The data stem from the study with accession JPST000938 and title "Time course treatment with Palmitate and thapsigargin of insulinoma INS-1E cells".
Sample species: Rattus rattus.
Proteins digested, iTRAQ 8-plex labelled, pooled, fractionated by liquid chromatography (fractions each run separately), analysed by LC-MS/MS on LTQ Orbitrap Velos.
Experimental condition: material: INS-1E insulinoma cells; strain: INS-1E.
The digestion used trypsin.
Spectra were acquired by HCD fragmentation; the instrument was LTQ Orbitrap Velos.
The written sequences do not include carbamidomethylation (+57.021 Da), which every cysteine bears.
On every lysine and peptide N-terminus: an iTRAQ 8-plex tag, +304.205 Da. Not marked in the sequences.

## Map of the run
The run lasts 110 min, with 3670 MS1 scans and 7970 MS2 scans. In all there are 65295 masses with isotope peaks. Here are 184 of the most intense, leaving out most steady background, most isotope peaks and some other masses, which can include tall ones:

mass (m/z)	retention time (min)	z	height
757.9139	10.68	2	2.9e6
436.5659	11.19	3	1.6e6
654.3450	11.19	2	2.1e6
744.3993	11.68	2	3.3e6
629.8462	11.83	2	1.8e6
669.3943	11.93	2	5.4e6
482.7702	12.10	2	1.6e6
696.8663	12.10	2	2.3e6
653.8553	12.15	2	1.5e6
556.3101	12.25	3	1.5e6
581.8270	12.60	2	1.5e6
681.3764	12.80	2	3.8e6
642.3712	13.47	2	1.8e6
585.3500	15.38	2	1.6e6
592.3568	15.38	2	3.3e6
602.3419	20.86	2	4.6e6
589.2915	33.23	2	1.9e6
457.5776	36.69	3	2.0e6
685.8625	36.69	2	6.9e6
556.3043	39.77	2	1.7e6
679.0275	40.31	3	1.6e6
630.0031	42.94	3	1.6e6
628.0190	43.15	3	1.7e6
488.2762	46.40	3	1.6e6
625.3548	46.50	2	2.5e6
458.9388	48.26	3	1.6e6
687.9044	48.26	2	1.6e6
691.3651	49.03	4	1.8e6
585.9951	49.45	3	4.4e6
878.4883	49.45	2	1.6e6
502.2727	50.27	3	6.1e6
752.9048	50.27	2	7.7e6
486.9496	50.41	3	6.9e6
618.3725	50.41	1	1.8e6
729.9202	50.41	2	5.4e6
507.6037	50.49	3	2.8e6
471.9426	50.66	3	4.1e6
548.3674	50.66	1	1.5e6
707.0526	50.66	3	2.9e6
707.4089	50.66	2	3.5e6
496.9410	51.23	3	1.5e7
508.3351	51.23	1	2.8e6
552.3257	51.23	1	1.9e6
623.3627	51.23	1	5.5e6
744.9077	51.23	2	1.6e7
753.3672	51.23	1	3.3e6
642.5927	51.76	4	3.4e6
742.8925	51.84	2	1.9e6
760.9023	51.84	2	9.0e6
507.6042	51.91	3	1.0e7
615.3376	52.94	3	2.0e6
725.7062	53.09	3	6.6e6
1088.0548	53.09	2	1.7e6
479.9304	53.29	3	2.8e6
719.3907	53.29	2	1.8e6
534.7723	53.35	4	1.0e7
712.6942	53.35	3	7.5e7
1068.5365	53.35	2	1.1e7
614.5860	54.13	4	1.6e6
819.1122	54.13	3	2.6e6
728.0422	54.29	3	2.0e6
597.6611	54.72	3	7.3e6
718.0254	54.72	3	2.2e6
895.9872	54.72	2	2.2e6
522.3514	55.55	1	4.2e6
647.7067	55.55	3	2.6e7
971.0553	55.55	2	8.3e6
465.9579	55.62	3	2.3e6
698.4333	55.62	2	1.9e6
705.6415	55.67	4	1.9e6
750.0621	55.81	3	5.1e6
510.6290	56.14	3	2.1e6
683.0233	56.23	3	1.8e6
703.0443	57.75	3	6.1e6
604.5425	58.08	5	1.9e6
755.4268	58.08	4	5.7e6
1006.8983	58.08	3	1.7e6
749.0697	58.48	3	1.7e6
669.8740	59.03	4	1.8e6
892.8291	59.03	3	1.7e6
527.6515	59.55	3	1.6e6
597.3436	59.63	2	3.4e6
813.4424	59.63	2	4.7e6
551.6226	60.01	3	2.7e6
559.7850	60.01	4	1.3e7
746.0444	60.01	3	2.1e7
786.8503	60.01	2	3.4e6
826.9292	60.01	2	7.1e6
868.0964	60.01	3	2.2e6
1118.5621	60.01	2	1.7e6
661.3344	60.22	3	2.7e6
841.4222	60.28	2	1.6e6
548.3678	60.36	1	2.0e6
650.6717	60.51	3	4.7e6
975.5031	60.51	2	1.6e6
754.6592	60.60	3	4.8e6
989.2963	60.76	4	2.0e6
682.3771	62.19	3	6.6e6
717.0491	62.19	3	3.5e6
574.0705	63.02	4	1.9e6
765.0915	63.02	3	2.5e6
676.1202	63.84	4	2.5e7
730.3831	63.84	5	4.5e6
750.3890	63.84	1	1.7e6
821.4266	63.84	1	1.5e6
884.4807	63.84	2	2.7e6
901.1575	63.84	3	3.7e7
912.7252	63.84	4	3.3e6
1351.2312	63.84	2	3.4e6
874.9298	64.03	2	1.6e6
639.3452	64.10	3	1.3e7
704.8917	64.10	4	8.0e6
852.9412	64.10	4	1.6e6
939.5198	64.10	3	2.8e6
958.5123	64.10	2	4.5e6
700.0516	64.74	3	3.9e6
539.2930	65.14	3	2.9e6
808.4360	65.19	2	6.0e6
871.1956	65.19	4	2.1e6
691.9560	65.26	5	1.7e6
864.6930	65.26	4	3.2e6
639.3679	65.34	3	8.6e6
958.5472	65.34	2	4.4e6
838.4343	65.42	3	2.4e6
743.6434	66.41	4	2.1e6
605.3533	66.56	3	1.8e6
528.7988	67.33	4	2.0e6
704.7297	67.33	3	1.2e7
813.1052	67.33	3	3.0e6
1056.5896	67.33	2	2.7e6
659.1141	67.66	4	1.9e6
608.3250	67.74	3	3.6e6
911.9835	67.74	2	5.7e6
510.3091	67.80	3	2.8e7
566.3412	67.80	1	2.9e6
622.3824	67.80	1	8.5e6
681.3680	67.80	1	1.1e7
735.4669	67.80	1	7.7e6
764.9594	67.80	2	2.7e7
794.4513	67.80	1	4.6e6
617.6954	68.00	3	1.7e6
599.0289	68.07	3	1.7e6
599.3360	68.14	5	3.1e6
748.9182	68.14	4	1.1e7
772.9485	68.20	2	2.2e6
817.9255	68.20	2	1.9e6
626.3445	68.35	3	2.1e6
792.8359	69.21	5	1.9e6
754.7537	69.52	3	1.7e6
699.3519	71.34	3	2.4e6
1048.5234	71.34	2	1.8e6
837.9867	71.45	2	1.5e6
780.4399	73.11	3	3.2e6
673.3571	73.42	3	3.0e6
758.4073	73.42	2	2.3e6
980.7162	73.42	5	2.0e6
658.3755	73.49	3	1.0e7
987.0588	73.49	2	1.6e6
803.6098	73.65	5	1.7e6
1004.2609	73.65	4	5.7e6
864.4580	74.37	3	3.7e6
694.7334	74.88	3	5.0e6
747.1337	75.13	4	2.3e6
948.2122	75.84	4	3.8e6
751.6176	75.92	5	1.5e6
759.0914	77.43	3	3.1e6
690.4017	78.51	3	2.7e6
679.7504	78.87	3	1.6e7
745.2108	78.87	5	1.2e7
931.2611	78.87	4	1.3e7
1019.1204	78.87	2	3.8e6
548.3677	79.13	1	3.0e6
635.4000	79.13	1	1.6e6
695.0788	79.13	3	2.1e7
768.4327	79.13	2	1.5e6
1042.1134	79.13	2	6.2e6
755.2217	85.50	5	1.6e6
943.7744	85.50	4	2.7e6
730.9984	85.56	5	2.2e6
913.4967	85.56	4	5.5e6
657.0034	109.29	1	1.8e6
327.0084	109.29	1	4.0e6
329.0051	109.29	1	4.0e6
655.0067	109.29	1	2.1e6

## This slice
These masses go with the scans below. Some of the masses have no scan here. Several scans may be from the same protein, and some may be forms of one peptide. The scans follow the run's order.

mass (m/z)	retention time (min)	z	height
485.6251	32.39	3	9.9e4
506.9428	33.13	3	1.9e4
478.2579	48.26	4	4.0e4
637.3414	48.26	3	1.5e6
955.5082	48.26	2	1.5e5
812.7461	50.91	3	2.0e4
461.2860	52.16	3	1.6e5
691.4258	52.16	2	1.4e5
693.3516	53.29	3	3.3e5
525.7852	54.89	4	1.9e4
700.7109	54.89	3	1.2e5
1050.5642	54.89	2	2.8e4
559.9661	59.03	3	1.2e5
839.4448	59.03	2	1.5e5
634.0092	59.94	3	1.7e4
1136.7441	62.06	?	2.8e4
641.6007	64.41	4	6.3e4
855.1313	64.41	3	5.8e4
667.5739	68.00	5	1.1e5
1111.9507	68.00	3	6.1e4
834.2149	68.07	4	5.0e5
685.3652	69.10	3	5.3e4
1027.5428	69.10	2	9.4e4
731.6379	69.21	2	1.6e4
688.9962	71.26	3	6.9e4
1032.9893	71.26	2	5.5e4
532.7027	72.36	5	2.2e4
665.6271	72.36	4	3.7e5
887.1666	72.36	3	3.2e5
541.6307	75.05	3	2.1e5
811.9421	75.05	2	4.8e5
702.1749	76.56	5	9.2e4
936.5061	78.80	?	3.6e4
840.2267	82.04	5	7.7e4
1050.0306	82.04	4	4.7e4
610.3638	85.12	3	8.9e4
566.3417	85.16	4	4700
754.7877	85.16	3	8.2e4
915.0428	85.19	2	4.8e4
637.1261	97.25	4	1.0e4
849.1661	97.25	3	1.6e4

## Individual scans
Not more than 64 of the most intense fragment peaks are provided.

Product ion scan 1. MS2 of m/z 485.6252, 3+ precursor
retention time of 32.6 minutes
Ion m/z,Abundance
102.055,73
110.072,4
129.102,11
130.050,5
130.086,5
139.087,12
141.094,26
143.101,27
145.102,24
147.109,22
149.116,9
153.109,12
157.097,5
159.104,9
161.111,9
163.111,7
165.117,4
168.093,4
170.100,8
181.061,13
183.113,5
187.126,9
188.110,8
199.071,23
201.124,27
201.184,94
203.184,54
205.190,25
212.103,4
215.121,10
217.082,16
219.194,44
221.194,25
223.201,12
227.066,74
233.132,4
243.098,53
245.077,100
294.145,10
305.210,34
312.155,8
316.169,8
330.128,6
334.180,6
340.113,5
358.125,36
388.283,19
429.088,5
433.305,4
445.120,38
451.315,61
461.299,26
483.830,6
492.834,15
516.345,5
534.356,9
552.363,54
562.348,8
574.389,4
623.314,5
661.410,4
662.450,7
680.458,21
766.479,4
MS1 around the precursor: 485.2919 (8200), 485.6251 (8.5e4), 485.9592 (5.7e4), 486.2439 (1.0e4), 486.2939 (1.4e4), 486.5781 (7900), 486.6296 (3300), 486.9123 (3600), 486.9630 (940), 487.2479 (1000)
Explained peaks: no assignments
Possible sequences: no peptide assigned

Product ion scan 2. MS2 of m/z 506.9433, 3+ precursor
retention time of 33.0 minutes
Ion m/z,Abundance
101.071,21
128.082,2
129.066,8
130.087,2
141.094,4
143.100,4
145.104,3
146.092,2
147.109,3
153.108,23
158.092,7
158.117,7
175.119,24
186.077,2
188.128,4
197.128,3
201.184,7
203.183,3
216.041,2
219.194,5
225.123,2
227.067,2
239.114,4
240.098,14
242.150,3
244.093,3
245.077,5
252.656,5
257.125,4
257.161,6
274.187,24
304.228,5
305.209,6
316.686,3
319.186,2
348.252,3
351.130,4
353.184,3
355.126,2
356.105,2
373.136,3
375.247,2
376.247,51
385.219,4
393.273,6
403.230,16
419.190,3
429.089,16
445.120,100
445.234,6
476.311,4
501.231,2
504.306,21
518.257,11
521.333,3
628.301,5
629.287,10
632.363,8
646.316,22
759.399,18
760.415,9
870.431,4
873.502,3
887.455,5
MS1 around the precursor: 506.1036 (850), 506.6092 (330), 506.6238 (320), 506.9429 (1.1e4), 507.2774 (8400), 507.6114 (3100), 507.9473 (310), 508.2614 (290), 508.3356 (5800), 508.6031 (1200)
Explained peaks: 376.247 -> b1, 274.187 -> y2, 175.119 -> y1, 646.316 -> y5, 504.306 -> b2, 101.071 -> immonium Q, 759.399 -> y6, 403.230 -> y3, 518.257 -> y4, 629.287 -> y5-NH3, 760.415 -> b4, 632.363 -> b3, 158.092 -> y1-NH3, 305.209 -> tag ion, 257.161 -> y2-NH3, 245.077 -> internal DE, 628.301 -> y5-H2O, 887.455 -> y7, 476.311 -> a2, 385.219 -> y3-H2O, 870.431 -> y7-NH3, 257.125 -> internal QQ, 348.252 -> a1, 373.136 -> internal QDE, 244.093 -> internal QD, 873.502 -> b5, 242.150 -> internal QL, 227.067 -> internal DE-H2O, 355.126 -> internal QDE-H2O, 501.231 -> y4-NH3
Possible sequences:
* AQQQLQDEVR (prob. 99%)
Source protein: Mitotic arrest deficient 1 like 1 (Mad1l1, A0A8I6A596, Rattus norvegicus)

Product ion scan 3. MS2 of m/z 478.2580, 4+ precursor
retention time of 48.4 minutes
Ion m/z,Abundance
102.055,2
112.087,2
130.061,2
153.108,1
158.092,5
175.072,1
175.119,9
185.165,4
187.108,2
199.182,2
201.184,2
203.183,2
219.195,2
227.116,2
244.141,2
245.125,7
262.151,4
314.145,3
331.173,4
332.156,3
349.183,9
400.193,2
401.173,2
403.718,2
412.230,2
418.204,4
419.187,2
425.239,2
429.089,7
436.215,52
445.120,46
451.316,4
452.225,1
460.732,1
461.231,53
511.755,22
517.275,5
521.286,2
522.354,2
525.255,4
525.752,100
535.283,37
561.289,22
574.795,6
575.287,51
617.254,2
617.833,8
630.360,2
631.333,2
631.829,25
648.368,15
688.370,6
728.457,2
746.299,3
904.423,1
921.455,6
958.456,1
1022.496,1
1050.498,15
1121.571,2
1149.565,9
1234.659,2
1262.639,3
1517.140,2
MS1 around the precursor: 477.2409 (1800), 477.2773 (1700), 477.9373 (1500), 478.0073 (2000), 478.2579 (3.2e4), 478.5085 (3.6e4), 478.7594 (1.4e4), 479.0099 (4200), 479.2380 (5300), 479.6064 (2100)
Explained peaks: 525.752 -> b6^2, 461.231 -> b5^2, 436.215 -> y4, 575.287 -> b7^2, 535.283 -> y5, 631.829 -> b8^2, 1050.498 -> b6, 648.368 -> y6, 175.119 -> y1, 1149.565 -> b7, 349.183 -> y3, 245.125 -> y2-NH3, 688.370 -> b9^2, 921.455 -> b5, 158.092 -> y1-NH3, 517.275 -> y5-H2O, 331.173 -> y3-H2O, 262.151 -> y2, 418.204 -> y4-H2O, 1262.639 -> b8, 332.156 -> y3-NH3, 403.718 -> b4^2, 401.173 -> internal RED, 631.333 -> y6-NH3, 419.187 -> y4-NH3, 102.055 -> immonium E, 521.286 -> b2, 1121.571 -> a7, 1234.659 -> a8, 187.108 -> internal VS, 112.087 -> immonium R-NH3, 244.141 -> y2-H2O, 630.360 -> y6-H2O, 175.072 -> internal SS, 904.423 -> b5-NH3, 452.225 -> b5-H2O^2, 1022.496 -> a6
Possible sequences:
* SEREDEVLLVSSSR (prob. 99%)
Source protein: Diphosphoinositol polyphosphate phosphohydrolase 3-alpha (Nudt11, D3ZYH3, Rattus norvegicus)

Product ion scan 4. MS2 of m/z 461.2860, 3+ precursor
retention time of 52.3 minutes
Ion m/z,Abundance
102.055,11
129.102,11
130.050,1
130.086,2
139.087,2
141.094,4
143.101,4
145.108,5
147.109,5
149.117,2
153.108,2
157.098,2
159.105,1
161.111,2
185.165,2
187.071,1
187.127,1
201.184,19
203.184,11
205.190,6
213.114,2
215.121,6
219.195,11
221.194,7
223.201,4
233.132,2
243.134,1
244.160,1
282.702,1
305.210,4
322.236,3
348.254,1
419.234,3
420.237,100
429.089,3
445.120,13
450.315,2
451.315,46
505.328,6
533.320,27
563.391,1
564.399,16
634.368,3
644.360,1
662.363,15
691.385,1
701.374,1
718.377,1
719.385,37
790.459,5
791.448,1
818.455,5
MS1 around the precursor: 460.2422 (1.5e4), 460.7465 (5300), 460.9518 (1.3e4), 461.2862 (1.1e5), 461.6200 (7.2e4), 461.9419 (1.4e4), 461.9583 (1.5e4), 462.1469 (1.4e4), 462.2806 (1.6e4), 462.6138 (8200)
Explained peaks: 420.237 -> b1, 451.315 -> y1, 719.385 -> b4, 533.320 -> b2, 564.399 -> y2, 662.363 -> b3, 102.055 -> immonium E, 129.102 -> internal GV-CO, 505.328 -> a2, 790.459 -> a5, 818.455 -> b5, 305.210 -> tag ion, 634.368 -> a3, 157.098 -> internal GV, 187.071 -> internal EG, 282.702 -> y2^2, 243.134 -> internal IE, 701.374 -> b4-H2O, 691.385 -> a4
Possible sequences:
* DIEGVIK (prob. 99%)
Source protein: Uridine-cytidine kinase (Uckl1, A0A8I6GA89, Rattus norvegicus)

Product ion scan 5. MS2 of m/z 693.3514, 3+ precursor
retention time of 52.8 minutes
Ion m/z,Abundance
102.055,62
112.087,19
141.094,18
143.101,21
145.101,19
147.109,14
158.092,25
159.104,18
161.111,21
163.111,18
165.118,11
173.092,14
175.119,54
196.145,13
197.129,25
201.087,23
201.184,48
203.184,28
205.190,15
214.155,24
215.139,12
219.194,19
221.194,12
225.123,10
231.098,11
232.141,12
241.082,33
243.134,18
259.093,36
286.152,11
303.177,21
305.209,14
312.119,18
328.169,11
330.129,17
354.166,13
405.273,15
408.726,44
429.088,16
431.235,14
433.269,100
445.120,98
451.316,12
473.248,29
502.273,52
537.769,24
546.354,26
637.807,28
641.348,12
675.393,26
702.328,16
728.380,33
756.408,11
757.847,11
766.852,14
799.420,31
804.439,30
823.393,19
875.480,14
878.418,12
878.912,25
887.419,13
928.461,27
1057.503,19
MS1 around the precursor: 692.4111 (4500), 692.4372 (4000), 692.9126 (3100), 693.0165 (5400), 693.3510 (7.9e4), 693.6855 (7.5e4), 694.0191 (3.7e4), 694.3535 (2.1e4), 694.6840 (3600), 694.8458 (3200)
Explained peaks: 433.269 -> b1, 102.055 -> immonium E, 175.119 -> y1, 502.273 -> y5, 408.726 -> y8^2, 259.093 -> internal EE, 241.082 -> internal EE-H2O, 728.380 -> y7-NH3, 799.420 -> y8-NH3, 804.439 -> b4, 473.248 -> y9^2, 637.807 -> y12^2, 928.461 -> y9-NH3, 675.393 -> b3, 546.354 -> b2, 158.092 -> y1-NH3, 537.769 -> y10^2, 201.087 -> internal EA, 303.177 -> y3, 823.393 -> y15^2, 1057.503 -> y10-NH3, 112.087 -> immonium R-NH3, 243.134 -> internal LE, 312.119 -> internal EEA-H2O, 330.129 -> internal EEA, 702.328 -> y13^2, 405.273 -> a1, 766.852 -> y14^2, 875.480 -> b5, 305.209 -> tag ion, 173.092 -> internal EA-CO, 431.235 -> y4, 641.348 -> y6-NH3, 232.141 -> y2, 215.139 -> internal LE-CO, 757.847 -> y14-H2O^2, 286.152 -> y3-NH3, 231.098 -> internal EE-CO, 225.123 -> internal LE-H2O
Possible sequences:
* QLEEAEEEASRAQAGR (prob. 99%)
Source protein: Myosin heavy chain 14 (Myh14, A0A8I6A9A3, Rattus norvegicus)

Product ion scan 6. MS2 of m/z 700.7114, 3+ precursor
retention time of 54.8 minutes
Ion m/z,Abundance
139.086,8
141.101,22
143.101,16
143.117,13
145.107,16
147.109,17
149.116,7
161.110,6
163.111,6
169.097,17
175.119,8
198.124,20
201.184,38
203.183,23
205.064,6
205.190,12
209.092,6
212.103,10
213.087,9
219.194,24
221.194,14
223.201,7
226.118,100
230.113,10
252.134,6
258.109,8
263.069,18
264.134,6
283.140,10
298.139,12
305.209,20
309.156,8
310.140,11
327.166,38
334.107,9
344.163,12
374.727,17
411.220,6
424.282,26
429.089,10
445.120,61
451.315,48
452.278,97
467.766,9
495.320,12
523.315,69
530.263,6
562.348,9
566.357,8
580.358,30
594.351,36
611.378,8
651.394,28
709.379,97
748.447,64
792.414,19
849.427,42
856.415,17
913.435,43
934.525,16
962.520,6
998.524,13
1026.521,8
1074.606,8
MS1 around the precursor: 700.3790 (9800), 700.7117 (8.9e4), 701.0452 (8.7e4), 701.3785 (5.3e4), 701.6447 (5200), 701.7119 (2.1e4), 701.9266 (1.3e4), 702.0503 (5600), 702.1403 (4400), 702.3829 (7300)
Explained peaks: 226.118 -> internal PQ, 452.278 -> b1, 709.379 -> b4, 523.315 -> b2, 748.447 -> y4, 451.315 -> y1, 913.435 -> b6, 849.427 -> b6-CH4SO, 327.166 -> internal PQT, 594.351 -> b3, 580.358 -> y2, 651.394 -> y3, 424.282 -> a1, 141.101 -> internal PA-CO, 198.124 -> internal PQ-CO, 305.209 -> tag ion, 792.414 -> b5-CH4SO, 263.069 -> internal DM(+15.99), 169.097 -> internal PA, 374.727 -> y4^2, 856.415 -> b5, 998.524 -> a7, 298.139 -> internal PAE, 495.320 -> a2, 212.103 -> internal QT-H2O, 230.113 -> internal QT, 334.107 -> internal ADM(+15.99), 562.348 -> y2-H2O, 309.156 -> internal PQT-H2O, 1026.521 -> b7, 1074.606 -> y7, 258.109 -> internal AAD, 566.357 -> a3, 205.064 -> internal M(+15.99)G, 962.520 -> b7-CH4SO
Possible sequences:
* FAADM(+15.99)GIPQTPAEK (prob. 99%)
Source protein: Isoaspartyl peptidase/L-asparaginase (Asrgl1, Q8VI04, Rattus norvegicus)

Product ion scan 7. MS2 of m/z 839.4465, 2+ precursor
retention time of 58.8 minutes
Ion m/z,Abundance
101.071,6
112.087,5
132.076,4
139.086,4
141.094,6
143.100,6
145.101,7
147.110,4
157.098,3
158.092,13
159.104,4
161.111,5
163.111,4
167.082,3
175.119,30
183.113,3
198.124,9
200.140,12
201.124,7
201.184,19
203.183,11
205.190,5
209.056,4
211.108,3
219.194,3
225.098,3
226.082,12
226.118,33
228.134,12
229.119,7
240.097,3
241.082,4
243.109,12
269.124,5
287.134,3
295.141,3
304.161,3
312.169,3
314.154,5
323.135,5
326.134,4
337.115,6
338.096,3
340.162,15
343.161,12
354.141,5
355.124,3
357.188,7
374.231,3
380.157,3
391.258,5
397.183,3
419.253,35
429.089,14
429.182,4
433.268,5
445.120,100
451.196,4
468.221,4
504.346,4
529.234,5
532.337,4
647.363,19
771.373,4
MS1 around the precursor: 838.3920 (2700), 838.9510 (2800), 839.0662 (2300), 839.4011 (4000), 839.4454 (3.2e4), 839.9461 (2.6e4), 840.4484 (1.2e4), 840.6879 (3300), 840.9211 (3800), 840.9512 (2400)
Explained peaks: 419.253 -> b1, 175.119 -> y1, 647.363 -> b3, 340.162 -> internal PQN, 158.092 -> y1-NH3, 101.071 -> immonium Q, 391.258 -> a1, 529.234 -> y4-NH3, 112.087 -> immonium R-NH3, 771.373 -> y6, 532.337 -> b2, 468.221 -> internal PQNQ, 504.346 -> a2, 287.134 -> y2-NH3, 304.161 -> y2
Possible sequences:
* NIDLFPQNQER (prob. 99%)
Source protein: Solute carrier family 12 member 7 (Slc12a7, Q5RK27, Rattus norvegicus)

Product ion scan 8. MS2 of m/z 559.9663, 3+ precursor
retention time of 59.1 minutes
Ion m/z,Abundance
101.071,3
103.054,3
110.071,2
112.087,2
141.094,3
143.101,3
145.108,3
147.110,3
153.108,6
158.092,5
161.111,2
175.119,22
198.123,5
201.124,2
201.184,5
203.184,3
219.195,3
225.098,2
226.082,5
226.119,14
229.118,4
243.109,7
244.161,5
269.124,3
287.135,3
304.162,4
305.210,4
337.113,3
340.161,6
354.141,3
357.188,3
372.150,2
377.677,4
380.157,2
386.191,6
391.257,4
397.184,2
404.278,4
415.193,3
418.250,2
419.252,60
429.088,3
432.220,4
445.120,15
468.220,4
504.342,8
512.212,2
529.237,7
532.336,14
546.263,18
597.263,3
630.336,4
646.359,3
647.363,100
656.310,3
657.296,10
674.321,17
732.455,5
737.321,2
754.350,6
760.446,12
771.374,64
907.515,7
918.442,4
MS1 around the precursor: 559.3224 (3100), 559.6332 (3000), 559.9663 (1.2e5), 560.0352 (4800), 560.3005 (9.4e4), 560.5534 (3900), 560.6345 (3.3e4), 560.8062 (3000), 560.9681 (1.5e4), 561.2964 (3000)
Same neutral mass as scan 7, in a different charge state and at about the same time. The peaks in common include that scan's b1, b2, b3, y1, y2 and y6.
Explained peaks: 647.363 -> b3, 771.374 -> y6, 419.252 -> b1, 175.119 -> y1, 546.263 -> y4, 674.321 -> y5, 532.336 -> b2, 226.119 -> internal PQ, 760.446 -> b4, 657.296 -> y5-NH3, 504.342 -> a2, 907.515 -> b5, 529.237 -> y4-NH3, 243.109 -> internal QN, 754.350 -> y6-NH3, 386.191 -> y6^2, 340.161 -> internal PQN, 198.123 -> internal PQ-CO, 158.092 -> y1-NH3, 732.455 -> a4, 918.442 -> y7, 377.677 -> y6-NH3^2, 391.257 -> a1, 432.220 -> y3, 468.220 -> internal PQNQ, 229.118 -> internal ID, 305.210 -> tag ion, 304.162 -> y2, 287.135 -> y2-NH3, 354.141 -> internal NQE-H2O, 415.193 -> y3-NH3, 101.071 -> immonium Q, 597.263 -> internal PQNQE, 656.310 -> y5-H2O, 112.087 -> immonium R-NH3, 372.150 -> internal NQE, 201.124 -> internal ID-CO
Possible sequences:
* NIDLFPQNQER (prob. 99%)
Source protein: Solute carrier family 12 member 7 (Slc12a7, Q5RK27, Rattus norvegicus)

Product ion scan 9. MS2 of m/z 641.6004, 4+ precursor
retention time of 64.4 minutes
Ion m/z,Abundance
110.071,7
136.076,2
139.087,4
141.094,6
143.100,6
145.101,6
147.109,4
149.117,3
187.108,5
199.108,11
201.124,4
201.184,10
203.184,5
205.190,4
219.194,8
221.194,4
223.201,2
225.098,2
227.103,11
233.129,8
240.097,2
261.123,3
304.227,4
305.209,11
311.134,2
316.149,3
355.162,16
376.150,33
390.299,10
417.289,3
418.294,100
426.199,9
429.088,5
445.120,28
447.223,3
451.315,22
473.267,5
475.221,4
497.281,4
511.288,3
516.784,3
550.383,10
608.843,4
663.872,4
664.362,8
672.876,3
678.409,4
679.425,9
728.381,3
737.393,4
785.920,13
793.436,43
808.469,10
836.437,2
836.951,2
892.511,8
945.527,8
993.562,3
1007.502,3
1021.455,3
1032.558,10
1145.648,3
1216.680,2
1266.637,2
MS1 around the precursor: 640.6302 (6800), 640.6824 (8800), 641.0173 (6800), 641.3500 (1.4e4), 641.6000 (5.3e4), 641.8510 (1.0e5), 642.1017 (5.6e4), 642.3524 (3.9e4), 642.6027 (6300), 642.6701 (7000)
Explained peaks: 418.294 -> b1, 793.436 -> b4, 376.150 -> internal PYD, 451.315 -> y1, 355.162 -> internal PEQ, 785.920 -> y11^2, 227.103 -> internal PE, 199.108 -> internal TP, 305.209 -> tag ion, 808.469 -> y4, 1032.558 -> y6, 390.299 -> a1, 550.383 -> y2, 679.425 -> y3, 426.199 -> internal PEQA, 892.511 -> b5, 945.527 -> y5, 664.362 -> y9-NH3^2, 233.129 -> internal PY-CO, 110.071 -> immonium H, 473.267 -> y5^2, 737.393 -> y10^2, 663.872 -> y9-H2O^2, 678.409 -> b3, 608.843 -> y8^2, 201.124 -> internal VT, 475.221 -> internal PYDV, 516.784 -> y6^2, 1145.648 -> y7, 316.149 -> internal DVT, 728.381 -> y10-H2O^2, 1007.502 -> b15^2, 672.876 -> y9^2, 261.123 -> internal PY, 993.562 -> b6, 836.437 -> y12^2, 1216.680 -> y8, 225.098 -> internal SH, 836.951 -> y12^2 13C, 136.076 -> immonium Y
Possible sequences:
* LPYDVTPEQALSHEEVK (prob. 99%)
Source protein: IQ motif containing GTPase activating protein 1 (Iqgap1, A0A8I6AJK7, Rattus norvegicus)

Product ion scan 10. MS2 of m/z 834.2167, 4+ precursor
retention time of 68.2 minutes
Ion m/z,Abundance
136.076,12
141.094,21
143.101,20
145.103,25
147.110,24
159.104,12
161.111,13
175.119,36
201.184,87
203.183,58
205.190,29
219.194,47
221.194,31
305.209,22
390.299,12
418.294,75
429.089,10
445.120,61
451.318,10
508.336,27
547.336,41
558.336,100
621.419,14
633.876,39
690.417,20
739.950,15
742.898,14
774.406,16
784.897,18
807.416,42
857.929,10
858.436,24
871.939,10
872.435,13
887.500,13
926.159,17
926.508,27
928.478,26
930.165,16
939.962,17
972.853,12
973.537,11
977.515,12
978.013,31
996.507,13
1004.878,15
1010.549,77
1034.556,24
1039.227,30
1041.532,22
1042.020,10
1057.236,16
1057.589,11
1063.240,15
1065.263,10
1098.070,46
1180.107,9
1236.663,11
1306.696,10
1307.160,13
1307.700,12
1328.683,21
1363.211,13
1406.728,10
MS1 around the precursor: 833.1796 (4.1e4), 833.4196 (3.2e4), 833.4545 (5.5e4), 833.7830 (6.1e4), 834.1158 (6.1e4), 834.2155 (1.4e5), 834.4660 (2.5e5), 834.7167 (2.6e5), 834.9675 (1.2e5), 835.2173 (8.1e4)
Explained peaks: 558.336 -> y5, 418.294 -> b1, 807.416 -> y14^2, 547.336 -> b2, 633.876 -> b6^2, 175.119 -> y1, 978.013 -> y17^2, 926.508 -> b19^3 13C, 928.478 -> y16^2, 1034.556 -> y18^2, 305.209 -> tag ion, 1328.683 -> y12, 690.417 -> b7^2, 926.159 -> b19^3, 774.406 -> y7, 739.950 -> b8^2, 742.898 -> y13^2, 872.435 -> y15^2 13C, 887.500 -> y8, 972.853 -> y23^3, 390.299 -> a1, 871.939 -> y15^2, 1306.696 -> y20-NH3^2
Possible sequences:
* LETGKEIVIEERPSQELTDLNGVR (prob. 99%)
Source protein: Methylthioribose-1-phosphate isomerase (Mri1, Q5HZE4, Rattus norvegicus)

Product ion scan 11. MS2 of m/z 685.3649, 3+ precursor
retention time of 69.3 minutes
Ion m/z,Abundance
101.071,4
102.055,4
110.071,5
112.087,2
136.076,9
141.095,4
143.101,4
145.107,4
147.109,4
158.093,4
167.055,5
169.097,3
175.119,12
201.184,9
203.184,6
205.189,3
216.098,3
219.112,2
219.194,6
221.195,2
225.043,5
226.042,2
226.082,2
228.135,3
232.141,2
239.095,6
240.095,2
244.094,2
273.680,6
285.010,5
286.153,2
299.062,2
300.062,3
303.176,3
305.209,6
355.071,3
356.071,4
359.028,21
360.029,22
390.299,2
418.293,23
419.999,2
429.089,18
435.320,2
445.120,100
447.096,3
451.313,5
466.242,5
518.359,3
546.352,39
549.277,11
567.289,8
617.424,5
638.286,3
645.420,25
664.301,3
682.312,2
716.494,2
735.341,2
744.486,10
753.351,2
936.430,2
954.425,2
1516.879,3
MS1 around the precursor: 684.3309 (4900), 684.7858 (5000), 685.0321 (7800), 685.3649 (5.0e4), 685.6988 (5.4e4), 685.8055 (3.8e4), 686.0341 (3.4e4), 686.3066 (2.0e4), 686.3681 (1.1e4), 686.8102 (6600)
Explained peaks: 546.352 -> b2, 645.420 -> b3, 418.293 -> b1, 175.119 -> y1, 549.277 -> y5-H2O, 744.486 -> b4, 136.076 -> immonium Y, 567.289 -> y5, 305.209 -> tag ion, 466.242 -> y4, 617.424 -> a3, 158.093 -> y1-NH3, 102.055 -> immonium E, 101.071 -> immonium Q, 303.176 -> y3, 518.359 -> a2, 664.301 -> y6-H2O, 286.153 -> y3-NH3, 390.299 -> a1, 954.425 -> y9, 936.430 -> y9-H2O, 682.312 -> y6, 735.341 -> y7-H2O, 232.141 -> y2, 112.087 -> immonium R-NH3, 753.351 -> y7, 716.494 -> a4
Possible sequences:
* LQVVLNESNADTYAGR (prob. 99%)
Source protein: Structural maintenance of chromosomes flexible hinge domain containing 1 (Smchd1, A0A8I6GAU4, Rattus norvegicus)

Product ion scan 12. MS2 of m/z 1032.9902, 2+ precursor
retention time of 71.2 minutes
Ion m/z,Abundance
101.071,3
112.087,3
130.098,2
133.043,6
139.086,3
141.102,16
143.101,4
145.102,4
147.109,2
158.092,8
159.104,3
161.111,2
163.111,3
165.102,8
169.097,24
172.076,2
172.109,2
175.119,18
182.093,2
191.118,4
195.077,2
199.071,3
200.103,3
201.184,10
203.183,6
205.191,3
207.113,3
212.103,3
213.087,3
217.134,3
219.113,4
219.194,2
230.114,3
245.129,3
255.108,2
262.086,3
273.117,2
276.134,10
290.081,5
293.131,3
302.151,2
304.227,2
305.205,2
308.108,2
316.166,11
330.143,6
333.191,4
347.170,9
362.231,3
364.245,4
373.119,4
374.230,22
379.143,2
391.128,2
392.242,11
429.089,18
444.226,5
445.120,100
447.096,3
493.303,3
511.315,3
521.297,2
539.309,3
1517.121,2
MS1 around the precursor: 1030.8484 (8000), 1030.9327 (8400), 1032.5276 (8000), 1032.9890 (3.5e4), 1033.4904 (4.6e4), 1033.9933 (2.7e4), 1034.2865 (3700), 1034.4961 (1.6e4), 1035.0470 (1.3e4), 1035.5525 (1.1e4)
Explained peaks: 175.119 -> y1, 392.242 -> b1, 347.170 -> y3, 158.092 -> y1-NH3, 330.143 -> y3-NH3, 133.043 -> immonium C(cam), 364.245 -> a1, 101.071 -> immonium Q, 511.315 -> a2, 539.309 -> b2, 112.087 -> immonium R-NH3, 521.297 -> b2-H2O, 273.117 -> y2-NH3
Possible sequences:
* SFPAFQAFCETQGDR (prob. 90%)
Source protein: Exosome complex component 10 (Exosc10, D4A1X2, Rattus norvegicus)

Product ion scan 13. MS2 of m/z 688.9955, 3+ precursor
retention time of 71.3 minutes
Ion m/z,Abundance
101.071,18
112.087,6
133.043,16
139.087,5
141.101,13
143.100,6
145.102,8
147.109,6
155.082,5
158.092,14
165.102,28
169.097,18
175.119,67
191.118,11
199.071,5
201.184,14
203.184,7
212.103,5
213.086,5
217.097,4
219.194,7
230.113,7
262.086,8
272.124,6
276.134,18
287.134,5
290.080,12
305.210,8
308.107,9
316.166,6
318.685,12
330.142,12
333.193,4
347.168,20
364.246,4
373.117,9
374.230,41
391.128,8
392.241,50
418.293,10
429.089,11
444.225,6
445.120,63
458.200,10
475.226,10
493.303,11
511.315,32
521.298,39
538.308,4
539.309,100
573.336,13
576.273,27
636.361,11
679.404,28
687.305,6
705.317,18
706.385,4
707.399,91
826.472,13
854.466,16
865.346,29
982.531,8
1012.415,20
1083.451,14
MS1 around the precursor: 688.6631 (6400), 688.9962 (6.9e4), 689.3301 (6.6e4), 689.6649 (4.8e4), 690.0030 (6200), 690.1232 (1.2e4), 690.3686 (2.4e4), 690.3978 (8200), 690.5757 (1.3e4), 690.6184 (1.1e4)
Same neutral mass as scan 12, in a different charge state and at about the same time. The peaks in common include that scan's b1, b2, y1 and y3.
Explained peaks: 539.309 -> b2, 707.399 -> b4, 175.119 -> y1, 392.241 -> b1, 521.298 -> b2-H2O, 511.315 -> a2, 865.346 -> y7, 679.404 -> a4, 576.273 -> y5, 1012.415 -> y8, 347.168 -> y3, 101.071 -> immonium Q, 276.134 -> internal FQ, 705.317 -> y6, 169.097 -> internal PA, 133.043 -> immonium C(cam), 854.466 -> b5, 1083.451 -> y9, 158.092 -> y1-NH3, 141.101 -> internal PA-CO, 826.472 -> a5, 330.142 -> y3-NH3, 290.080 -> internal CE, 636.361 -> b3, 475.226 -> y4, 458.200 -> y4-NH3, 373.117 -> internal CET-H2O, 308.107 -> internal FC, 391.128 -> internal CET, 262.086 -> internal CE-CO, 305.210 -> tag ion, 982.531 -> b6, 230.113 -> internal TQ, 316.166 -> internal FPA, 112.087 -> immonium R-NH3, 444.225 -> internal PAFQ, 687.305 -> y6-H2O, 287.134 -> internal TQG, 212.103 -> internal TQ-H2O, 364.246 -> a1
Possible sequences:
* SFPAFQAFCETQGDR (prob. 99%)
Source protein: Exosome complex component 10 (Exosc10, D4A1X2, Rattus norvegicus)

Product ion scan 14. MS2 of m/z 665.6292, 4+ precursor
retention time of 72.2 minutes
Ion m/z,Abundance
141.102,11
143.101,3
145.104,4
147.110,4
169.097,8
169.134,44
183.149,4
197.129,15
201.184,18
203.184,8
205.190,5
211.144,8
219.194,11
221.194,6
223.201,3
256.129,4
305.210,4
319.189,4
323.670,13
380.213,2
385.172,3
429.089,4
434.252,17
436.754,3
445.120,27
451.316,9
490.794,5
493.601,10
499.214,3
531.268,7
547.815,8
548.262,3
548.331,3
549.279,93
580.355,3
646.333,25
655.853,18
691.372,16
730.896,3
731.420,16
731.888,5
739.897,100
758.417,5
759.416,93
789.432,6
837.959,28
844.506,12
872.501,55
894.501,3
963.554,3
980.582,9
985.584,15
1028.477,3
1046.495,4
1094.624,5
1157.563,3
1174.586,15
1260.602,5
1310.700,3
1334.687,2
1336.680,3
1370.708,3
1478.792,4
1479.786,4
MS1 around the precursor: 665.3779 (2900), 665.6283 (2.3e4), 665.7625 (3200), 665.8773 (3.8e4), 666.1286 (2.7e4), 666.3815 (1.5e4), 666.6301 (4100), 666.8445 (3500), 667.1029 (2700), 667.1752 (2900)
Explained peaks: 739.897 -> y10^2, 549.279 -> b2, 759.416 -> b4, 872.501 -> b5, 169.134 -> internal PV-CO, 837.959 -> y12^2, 646.333 -> b3, 655.853 -> y8^2, 434.252 -> b1, 691.372 -> y9^2, 731.420 -> a4, 197.129 -> internal PV, 985.584 -> b6, 844.506 -> a5, 141.102 -> internal PA-CO, 493.601 -> y10^3, 451.316 -> y1, 980.582 -> y5, 547.815 -> y6^2, 169.097 -> internal PA, 211.144 -> internal PL, 531.268 -> b2-H2O, 789.432 -> y11^2, 490.794 -> y5^2, 1094.624 -> y6, 305.210 -> tag ion, 1479.786 -> y10 13C, 1478.792 -> y10, 256.129 -> internal PAS, 183.149 -> internal PL-CO, 963.554 -> y5-NH3, 385.172 -> internal PASE, 894.501 -> y13^2, 499.214 -> internal PASEN, 730.896 -> y10-H2O^2, 580.355 -> y2, 1310.700 -> y8
Possible sequences:
* EDPLIIPVPASENPFREK (prob. 99%)
Source protein: Guanine nucleotide-binding protein subunit gamma (Gng4, A0A8I6AF64, Rattus norvegicus)

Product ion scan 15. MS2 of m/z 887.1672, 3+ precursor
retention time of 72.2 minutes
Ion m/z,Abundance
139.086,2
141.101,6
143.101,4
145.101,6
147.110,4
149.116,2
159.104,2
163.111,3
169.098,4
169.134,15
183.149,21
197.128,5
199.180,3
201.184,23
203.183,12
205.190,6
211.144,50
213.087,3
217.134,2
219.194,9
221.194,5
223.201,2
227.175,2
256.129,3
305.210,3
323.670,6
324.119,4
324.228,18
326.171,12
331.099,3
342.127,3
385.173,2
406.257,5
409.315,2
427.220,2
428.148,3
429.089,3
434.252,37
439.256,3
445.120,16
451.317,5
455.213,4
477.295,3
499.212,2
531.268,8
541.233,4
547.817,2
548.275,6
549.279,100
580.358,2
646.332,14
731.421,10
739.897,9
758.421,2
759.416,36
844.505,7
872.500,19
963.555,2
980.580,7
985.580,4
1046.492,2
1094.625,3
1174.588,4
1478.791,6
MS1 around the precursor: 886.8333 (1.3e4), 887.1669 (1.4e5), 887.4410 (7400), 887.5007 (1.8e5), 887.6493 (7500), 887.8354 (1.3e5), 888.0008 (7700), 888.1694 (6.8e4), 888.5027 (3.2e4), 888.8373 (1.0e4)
The same neutral mass as scan 14, in a different charge state and at about the same time. Shared peaks include scan 14's b6, y1, y2, y5, y6, y6^2, y10 and y10^2.
Explained peaks: 549.279 -> b2, 211.144 -> internal PL, 434.252 -> b1, 759.416 -> b4, 183.149 -> internal PL-CO, 872.500 -> b5, 324.228 -> internal PLI, 169.134 -> internal PV-CO, 646.332 -> b3, 326.171 -> internal DPL, 731.421 -> a4, 739.897 -> y10^2, 531.268 -> b2-H2O, 844.505 -> a5, 980.580 -> y5, 141.101 -> internal PA-CO, 1478.791 -> y10, 197.128 -> internal PV, 406.257 -> a1, 451.317 -> y1, 985.580 -> b6, 169.098 -> internal PA, 199.180 -> internal LI-CO, 1094.625 -> y6, 305.210 -> tag ion, 256.129 -> internal PAS, 213.087 -> internal DP, 439.256 -> internal DPLI, 963.555 -> y5-NH3, 227.175 -> internal LI, 385.173 -> internal PASE, 547.817 -> y6^2, 580.358 -> y2, 499.212 -> internal PASEN
Possible sequences:
* EDPLIIPVPASENPFREK (prob. 99%)
Source protein: Guanine nucleotide-binding protein subunit gamma (Gng4, A0A8I6AF64, Rattus norvegicus)

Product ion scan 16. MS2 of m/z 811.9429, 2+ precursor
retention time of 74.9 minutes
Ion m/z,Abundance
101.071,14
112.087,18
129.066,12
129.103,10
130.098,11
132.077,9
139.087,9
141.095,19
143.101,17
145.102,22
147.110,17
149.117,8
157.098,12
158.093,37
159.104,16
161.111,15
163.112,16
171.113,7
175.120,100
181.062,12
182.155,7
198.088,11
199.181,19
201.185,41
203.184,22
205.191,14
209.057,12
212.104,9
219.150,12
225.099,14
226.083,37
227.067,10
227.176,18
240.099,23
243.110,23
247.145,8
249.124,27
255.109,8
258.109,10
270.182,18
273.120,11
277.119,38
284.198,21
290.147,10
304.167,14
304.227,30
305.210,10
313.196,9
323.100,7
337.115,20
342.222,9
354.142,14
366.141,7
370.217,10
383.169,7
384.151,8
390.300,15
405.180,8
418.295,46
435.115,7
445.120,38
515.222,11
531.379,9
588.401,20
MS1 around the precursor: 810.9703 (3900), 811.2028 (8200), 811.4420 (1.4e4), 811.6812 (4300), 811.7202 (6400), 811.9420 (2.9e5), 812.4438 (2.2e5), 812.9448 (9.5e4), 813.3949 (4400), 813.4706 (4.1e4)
Explained peaks: 175.120 -> y1, 418.295 -> b1, 158.093 -> y1-NH3, 588.401 -> b3, 112.087 -> immonium R-NH3, 270.182 -> internal LGV, 390.300 -> a1, 101.071 -> immonium Q, 304.167 -> internal GVF, 273.120 -> y2-NH3, 515.222 -> y4-NH3, 305.210 -> tag ion, 290.147 -> y2, 531.379 -> b2, 405.180 -> internal FEQ
Possible sequences:
* LLGVFEQNQDR (prob. 99%)
Source protein: Diphosphoinositol polyphosphate phosphohydrolase 3-alpha (Nudt11, D3ZYH3, Rattus norvegicus)

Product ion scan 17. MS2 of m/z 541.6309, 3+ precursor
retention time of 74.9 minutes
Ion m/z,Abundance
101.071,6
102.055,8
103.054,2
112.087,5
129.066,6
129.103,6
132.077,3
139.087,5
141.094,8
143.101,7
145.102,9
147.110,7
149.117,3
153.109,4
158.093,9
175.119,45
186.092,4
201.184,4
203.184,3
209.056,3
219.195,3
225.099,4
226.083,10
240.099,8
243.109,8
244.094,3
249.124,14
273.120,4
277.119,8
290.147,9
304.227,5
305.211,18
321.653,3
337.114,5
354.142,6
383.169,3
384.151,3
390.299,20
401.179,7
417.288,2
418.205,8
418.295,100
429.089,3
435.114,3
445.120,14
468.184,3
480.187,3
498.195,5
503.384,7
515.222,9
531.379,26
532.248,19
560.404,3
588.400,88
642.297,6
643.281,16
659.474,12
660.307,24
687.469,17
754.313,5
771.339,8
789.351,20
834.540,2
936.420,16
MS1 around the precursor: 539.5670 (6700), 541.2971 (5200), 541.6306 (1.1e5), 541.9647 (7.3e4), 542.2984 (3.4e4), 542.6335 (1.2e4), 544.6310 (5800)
The same neutral mass as scan 16, in a different charge state and at about the same time. Shared peaks include that scan's b1, b2, b3, y1 and y2.
Explained peaks: 418.295 -> b1, 588.400 -> b3, 175.119 -> y1, 531.379 -> b2, 660.307 -> y5, 789.351 -> y6, 390.299 -> a1, 532.248 -> y4, 305.211 -> tag ion, 687.469 -> b4, 643.281 -> y5-NH3, 936.420 -> y7, 249.124 -> internal FE-CO, 659.474 -> a4, 515.222 -> y4-NH3, 158.093 -> y1-NH3, 290.147 -> y2, 243.109 -> internal QN, 277.119 -> internal FE, 102.055 -> immonium E, 771.339 -> y6-H2O, 418.205 -> y3, 401.179 -> y3-NH3, 503.384 -> a2, 642.297 -> y5-H2O, 101.071 -> immonium Q, 112.087 -> immonium R-NH3, 273.120 -> y2-NH3, 560.404 -> a3, 244.094 -> internal QD, 321.653 -> y5-H2O^2, 834.540 -> b5
Possible sequences:
* LLGVFEQNQDR (prob. 99%)
Source protein: Diphosphoinositol polyphosphate phosphohydrolase 3-alpha (Nudt11, D3ZYH3, Rattus norvegicus)

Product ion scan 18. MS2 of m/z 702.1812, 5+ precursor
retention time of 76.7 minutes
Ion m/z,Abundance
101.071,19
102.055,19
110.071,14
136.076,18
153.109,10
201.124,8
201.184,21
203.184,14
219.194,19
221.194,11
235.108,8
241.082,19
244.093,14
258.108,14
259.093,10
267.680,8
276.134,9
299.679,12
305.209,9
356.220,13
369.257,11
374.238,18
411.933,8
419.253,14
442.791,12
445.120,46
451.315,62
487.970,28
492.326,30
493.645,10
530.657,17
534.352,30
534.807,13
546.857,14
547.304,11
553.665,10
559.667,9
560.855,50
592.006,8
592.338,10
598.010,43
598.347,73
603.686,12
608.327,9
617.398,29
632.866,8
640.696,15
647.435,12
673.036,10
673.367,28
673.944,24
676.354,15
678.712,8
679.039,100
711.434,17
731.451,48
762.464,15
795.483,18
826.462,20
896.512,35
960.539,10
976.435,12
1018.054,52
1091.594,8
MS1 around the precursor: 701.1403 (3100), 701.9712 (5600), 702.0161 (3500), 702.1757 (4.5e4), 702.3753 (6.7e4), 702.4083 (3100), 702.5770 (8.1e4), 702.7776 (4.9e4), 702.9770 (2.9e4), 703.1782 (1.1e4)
Explained peaks: 679.039 -> b12^3, 598.347 -> y2, 451.315 -> y1, 1018.054 -> b12^2, 560.855 -> b4^2, 731.451 -> b7^2, 598.010 -> b10^3, 896.512 -> b10^2, 492.326 -> b3^2, 534.352 -> y2-CH4SO, 617.398 -> b5^2, 487.970 -> b7^3, 673.944 -> b6^2, 826.462 -> y4, 102.055 -> immonium E, 241.082 -> internal EE-H2O, 101.071 -> immonium Q, 795.483 -> b8^2, 374.238 -> b4^3, 711.434 -> y3, 530.657 -> b8^3, 762.464 -> y4-CH4SO, 640.696 -> b11^3, 258.108 -> internal QE, 244.093 -> internal DQ, 110.071 -> immonium H, 356.220 -> y3^2, 299.679 -> y2^2, 442.791 -> b2^2, 647.435 -> y3-CH4SO, 369.257 -> b1^2, 259.093 -> internal EE, 960.539 -> b11^2, 559.667 -> b9^3, 276.134 -> internal FQ, 305.209 -> tag ion, 411.933 -> b5^3, 267.680 -> y2-CH4SO^2, 1091.594 -> b13^2
Possible sequences:
* KFVHLLDQSDQDFQEELDLM(+15.99)K (prob. 90%)
Source protein: IQ motif containing GTPase activating protein 1 (Iqgap1, A0A8I6AJK7, Rattus norvegicus)

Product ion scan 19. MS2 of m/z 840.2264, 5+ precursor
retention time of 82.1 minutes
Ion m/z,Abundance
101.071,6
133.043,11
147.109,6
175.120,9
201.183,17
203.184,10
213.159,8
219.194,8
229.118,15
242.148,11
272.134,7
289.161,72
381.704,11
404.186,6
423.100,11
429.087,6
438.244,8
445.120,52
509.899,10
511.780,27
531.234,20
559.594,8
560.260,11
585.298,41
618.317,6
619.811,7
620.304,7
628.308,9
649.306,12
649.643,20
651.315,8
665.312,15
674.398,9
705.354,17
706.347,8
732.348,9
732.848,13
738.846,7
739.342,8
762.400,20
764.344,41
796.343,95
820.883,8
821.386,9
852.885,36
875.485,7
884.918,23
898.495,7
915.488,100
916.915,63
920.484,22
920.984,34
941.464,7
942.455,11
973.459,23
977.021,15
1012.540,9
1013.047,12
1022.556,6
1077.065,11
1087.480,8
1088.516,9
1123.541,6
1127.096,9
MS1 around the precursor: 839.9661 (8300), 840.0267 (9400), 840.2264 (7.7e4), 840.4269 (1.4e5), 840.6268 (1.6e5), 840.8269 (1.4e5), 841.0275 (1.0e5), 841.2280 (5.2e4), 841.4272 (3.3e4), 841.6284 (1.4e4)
Explained peaks: 915.488 -> y8, 796.343 -> b10^2, 289.161 -> y2, 916.915 -> b12^2, 585.298 -> b7^2, 852.885 -> b11^2, 920.984 -> y13^2 13C, 511.780 -> b6^2, 973.459 -> b13^2, 920.484 -> y13^2, 762.400 -> b4, 705.354 -> y6, 977.021 -> y14^2, 665.312 -> b8^2, 229.118 -> internal DL, 1013.047 -> y15^2 13C, 381.704 -> b4^2, 1077.065 -> y16^2, 133.043 -> immonium C(cam), 423.100 -> internal CM(+15.99)D, 242.148 -> internal IQ, 674.398 -> y9^2, 1012.540 -> y15^2, 175.120 -> y1, 213.159 -> internal LV, 438.244 -> b5^2, 706.347 -> y6 13C, 875.485 -> b5, 272.134 -> y2-NH3, 618.317 -> y5, 101.071 -> immonium Q, 1022.556 -> b6, 404.186 -> y3
Possible sequences:
* RGEDLFM(+15.99)CM(+15.99)DIQLVEALCGFQKPISTLDNR (prob. 99%)
Source protein: DnaJ homolog subfamily A member 1 (Dnaja1, P63036, Rattus norvegicus)

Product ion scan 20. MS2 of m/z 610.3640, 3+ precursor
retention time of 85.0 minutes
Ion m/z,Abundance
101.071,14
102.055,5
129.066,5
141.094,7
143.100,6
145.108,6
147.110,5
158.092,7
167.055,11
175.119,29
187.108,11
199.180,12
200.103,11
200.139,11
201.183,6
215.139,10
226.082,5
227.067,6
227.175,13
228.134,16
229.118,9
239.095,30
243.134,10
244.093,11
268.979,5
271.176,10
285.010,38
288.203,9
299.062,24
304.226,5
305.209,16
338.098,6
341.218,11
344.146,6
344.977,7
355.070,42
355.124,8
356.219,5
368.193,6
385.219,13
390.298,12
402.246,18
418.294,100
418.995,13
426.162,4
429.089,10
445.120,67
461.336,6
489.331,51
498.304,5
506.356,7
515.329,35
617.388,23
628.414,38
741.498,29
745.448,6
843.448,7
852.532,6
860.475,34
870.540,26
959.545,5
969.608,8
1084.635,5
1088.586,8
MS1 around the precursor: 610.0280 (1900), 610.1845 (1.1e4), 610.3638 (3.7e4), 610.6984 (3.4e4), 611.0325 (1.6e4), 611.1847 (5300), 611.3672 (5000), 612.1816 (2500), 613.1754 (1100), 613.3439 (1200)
Explained peaks: 418.294 -> b1, 489.331 -> b2, 628.414 -> y5, 515.329 -> y4, 860.475 -> b5, 175.119 -> y1, 741.498 -> y6, 870.540 -> y7, 617.388 -> b3, 402.246 -> y3, 228.134 -> internal LN, 305.209 -> tag ion, 101.071 -> immonium Q, 385.219 -> y3-NH3, 227.175 -> internal IL, 390.298 -> a1, 199.180 -> internal IL-CO, 200.103 -> internal AQ, 200.139 -> internal LN-CO, 341.218 -> internal LLN, 244.093 -> internal QD, 271.176 -> y2-NH3, 243.134 -> internal EI, 215.139 -> internal EI-CO, 288.203 -> y2, 229.118 -> internal VE, 1088.586 -> b7, 969.608 -> y8, 158.092 -> y1-NH3, 843.448 -> b5-NH3, 461.336 -> a2, 745.448 -> b4, 344.146 -> internal DVE, 852.532 -> y7-H2O, 356.219 -> internal EIL, 102.055 -> immonium E, 1084.635 -> y9, 959.545 -> b6, 498.304 -> y4-NH3
Possible sequences:
* LAQQDVEILLNLR (prob. 99%)
Source protein: RAD50-interacting protein 1 (Rint1, A0A8I5ZVY6, Rattus norvegicus)

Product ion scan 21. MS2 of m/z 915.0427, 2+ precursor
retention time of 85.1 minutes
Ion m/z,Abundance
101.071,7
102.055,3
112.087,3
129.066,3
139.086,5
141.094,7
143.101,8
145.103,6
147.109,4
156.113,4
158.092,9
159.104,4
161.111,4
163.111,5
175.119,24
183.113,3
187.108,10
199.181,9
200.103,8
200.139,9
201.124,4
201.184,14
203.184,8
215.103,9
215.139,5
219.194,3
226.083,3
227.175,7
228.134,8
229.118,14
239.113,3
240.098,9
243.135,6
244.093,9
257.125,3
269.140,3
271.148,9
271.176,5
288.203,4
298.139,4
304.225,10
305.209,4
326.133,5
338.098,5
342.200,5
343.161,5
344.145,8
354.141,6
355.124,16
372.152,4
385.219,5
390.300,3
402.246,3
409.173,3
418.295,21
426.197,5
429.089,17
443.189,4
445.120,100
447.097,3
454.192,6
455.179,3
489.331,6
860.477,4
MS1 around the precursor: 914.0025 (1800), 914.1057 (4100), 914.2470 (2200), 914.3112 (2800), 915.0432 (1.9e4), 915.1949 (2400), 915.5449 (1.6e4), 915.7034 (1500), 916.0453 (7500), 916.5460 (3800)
The same neutral mass as scan 20, at another charge and at about the same time. The peaks in common include that scan's b1, b2, b5, y1, y2 and y3.
Explained peaks: 175.119 -> y1, 418.295 -> b1, 158.092 -> y1-NH3, 101.071 -> immonium Q, 489.331 -> b2, 385.219 -> y3-NH3, 271.176 -> y2-NH3, 860.477 -> b5, 305.209 -> tag ion, 288.203 -> y2, 390.300 -> a1, 102.055 -> immonium E, 112.087 -> immonium R-NH3, 402.246 -> y3
Possible sequences:
* LAQQDVEILLNLR (prob. 99%)
Source protein: RAD50-interacting protein 1 (Rint1, A0A8I5ZVY6, Rattus norvegicus)

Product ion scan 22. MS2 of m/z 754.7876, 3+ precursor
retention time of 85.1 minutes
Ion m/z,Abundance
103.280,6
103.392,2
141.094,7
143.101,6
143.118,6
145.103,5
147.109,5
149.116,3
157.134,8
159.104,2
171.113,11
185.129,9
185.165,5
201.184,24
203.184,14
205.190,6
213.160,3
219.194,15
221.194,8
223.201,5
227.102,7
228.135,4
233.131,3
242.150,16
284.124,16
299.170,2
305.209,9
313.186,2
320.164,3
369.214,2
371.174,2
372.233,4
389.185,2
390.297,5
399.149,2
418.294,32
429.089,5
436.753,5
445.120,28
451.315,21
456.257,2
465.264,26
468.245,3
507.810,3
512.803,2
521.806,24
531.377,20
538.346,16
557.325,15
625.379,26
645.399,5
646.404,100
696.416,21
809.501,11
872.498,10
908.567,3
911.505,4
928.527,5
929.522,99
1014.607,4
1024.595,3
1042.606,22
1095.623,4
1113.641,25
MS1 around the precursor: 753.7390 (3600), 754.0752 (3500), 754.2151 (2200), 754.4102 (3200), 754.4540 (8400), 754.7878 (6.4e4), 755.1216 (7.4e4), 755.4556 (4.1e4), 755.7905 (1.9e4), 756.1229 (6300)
Explained peaks: 646.404 -> b3, 929.522 -> b6, 418.294 -> b1, 625.379 -> y3, 1113.641 -> b8, 1042.606 -> b7, 451.315 -> y1, 696.416 -> y4, 531.377 -> b2, 538.346 -> y2, 242.150 -> internal GLA, 284.124 -> internal PEG, 809.501 -> y5, 171.113 -> internal GL, 872.498 -> b5, 185.129 -> internal LA, 305.209 -> tag ion, 157.134 -> internal LA-CO, 227.102 -> internal PE, 143.118 -> internal GL-CO, 185.165 -> internal VI-CO, 390.297 -> a1, 228.135 -> internal GAV, 911.505 -> b6-H2O, 1014.607 -> a7, 1095.623 -> b8-H2O, 213.160 -> internal VI, 468.245 -> internal PEGLA, 1024.595 -> b7-H2O, 908.567 -> y6, 313.186 -> internal ALGA, 399.149 -> internal DPEG
Possible sequences:
* ILDPEGLALGAVIASSK (prob. 99%)
Source protein: pre-rRNA 2'-O-ribose RNA methyltransferase FTSJ3 (Ftsj3, Q5RJT2, Rattus norvegicus)

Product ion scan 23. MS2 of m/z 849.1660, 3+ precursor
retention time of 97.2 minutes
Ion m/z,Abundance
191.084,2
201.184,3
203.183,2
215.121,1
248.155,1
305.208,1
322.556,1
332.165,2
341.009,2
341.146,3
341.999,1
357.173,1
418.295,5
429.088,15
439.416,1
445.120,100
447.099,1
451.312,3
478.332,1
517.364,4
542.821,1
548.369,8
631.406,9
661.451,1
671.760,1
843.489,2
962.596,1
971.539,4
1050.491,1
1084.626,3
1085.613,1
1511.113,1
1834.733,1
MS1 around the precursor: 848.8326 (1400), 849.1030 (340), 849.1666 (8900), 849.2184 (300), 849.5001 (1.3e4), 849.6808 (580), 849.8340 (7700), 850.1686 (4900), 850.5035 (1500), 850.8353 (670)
Explained peaks: 631.406 -> b3, 548.369 -> y2, 418.295 -> b1, 517.364 -> b2, 971.539 -> b6, 1084.626 -> b7, 341.146 -> internal PDQ, 451.312 -> y1, 332.165 -> internal IM(+15.99)A, 843.489 -> b5, 357.173 -> internal DQL, 661.451 -> y3, 305.208 -> tag ion, 1085.613 -> b7 13C
Possible sequences:
* LVNPDQLLNEIM(+15.99)AILPK (prob. 99%)
Source protein: Maternal embryonic leucine zipper kinase (Melk, D4A6T6, Rattus norvegicus)

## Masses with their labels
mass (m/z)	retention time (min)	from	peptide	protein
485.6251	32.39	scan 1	unassigned	-
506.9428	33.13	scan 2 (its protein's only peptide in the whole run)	AQQQLQDEVR	Mad1l1 (rests on one peptide)
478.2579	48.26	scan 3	SEREDEVLLVSSSR	Nudt11
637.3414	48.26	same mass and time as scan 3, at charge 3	SEREDEVLLVSSSR	Nudt11
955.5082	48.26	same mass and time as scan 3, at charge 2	SEREDEVLLVSSSR	Nudt11
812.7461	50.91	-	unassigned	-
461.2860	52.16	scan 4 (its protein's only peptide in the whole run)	DIEGVIK	Uckl1 (rests on one peptide)
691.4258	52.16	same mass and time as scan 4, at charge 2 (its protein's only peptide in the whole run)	DIEGVIK	Uckl1 (rests on one peptide)
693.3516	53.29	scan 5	QLEEAEEEASRAQAGR	Myh14
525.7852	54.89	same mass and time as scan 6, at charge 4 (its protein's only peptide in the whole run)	FAADM(+15.99)GIPQTPAEK	Asrgl1 (rests on one peptide)
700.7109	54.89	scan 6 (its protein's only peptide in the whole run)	FAADM(+15.99)GIPQTPAEK	Asrgl1 (rests on one peptide)
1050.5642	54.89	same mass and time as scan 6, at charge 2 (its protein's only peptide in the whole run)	FAADM(+15.99)GIPQTPAEK	Asrgl1 (rests on one peptide)
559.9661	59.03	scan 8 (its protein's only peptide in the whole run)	NIDLFPQNQER	Slc12a7 (rests on one peptide)
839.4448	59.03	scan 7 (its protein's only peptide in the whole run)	NIDLFPQNQER	Slc12a7 (rests on one peptide)
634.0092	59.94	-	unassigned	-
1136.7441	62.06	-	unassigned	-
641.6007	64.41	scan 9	LPYDVTPEQALSHEEVK	Iqgap1
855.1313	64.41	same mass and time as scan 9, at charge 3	LPYDVTPEQALSHEEVK	Iqgap1
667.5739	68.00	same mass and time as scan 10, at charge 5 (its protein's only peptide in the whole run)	LETGKEIVIEERPSQELTDLNGVR	Mri1 (rests on one peptide)
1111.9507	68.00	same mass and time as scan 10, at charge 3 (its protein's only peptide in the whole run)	LETGKEIVIEERPSQELTDLNGVR	Mri1 (rests on one peptide)
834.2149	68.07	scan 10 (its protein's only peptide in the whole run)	LETGKEIVIEERPSQELTDLNGVR	Mri1 (rests on one peptide)
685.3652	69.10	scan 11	LQVVLNESNADTYAGR	Smchd1
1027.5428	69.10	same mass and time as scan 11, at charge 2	LQVVLNESNADTYAGR	Smchd1
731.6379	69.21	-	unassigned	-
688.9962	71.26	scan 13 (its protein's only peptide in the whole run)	SFPAFQAFCETQGDR	Exosc10 (rests on one peptide)
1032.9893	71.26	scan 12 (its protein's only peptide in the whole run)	SFPAFQAFCETQGDR	Exosc10 (rests on one peptide)
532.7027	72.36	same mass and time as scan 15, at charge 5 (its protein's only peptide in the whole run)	EDPLIIPVPASENPFREK	Gng4 (rests on one peptide)
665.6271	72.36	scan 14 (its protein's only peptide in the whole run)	EDPLIIPVPASENPFREK	Gng4 (rests on one peptide)
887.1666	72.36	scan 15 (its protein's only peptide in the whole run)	EDPLIIPVPASENPFREK	Gng4 (rests on one peptide)
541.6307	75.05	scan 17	LLGVFEQNQDR	Nudt11
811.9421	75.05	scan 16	LLGVFEQNQDR	Nudt11
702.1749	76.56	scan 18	KFVHLLDQSDQDFQEELDLM(+15.99)K	Iqgap1
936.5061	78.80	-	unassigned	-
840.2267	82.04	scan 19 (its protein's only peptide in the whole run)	RGEDLFM(+15.99)CM(+15.99)DIQLVEALCGFQKPISTLDNR	Dnaja1 (rests on one peptide)
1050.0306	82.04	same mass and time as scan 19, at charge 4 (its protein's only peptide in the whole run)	RGEDLFM(+15.99)CM(+15.99)DIQLVEALCGFQKPISTLDNR	Dnaja1 (rests on one peptide)
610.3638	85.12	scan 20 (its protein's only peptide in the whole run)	LAQQDVEILLNLR	Rint1 (rests on one peptide)
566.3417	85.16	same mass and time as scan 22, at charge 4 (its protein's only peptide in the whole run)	ILDPEGLALGAVIASSK	Ftsj3 (rests on one peptide)
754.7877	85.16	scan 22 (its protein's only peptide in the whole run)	ILDPEGLALGAVIASSK	Ftsj3 (rests on one peptide)
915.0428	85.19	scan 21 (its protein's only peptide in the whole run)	LAQQDVEILLNLR	Rint1 (rests on one peptide)
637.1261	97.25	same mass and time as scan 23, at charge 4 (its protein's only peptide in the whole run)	LVNPDQLLNEIM(+15.99)AILPK	Melk (rests on one peptide)
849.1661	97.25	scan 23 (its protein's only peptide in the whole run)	LVNPDQLLNEIM(+15.99)AILPK	Melk (rests on one peptide)

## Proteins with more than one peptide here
- Scans 3, 16 and 17: 2 peptides of Diphosphoinositol polyphosphate phosphohydrolase 3-alpha (Nudt11, D3ZYH3, Rattus norvegicus). These scans cover residues 27-40 and 79-89 of its 164 residues.
- Scans 9 and 18: 2 peptides of IQ motif containing GTPase activating protein 1 (Iqgap1, A0A8I6AJK7, Rattus norvegicus). These scans cover residues 990-1010 and 1231-1247 of its 1776 residues.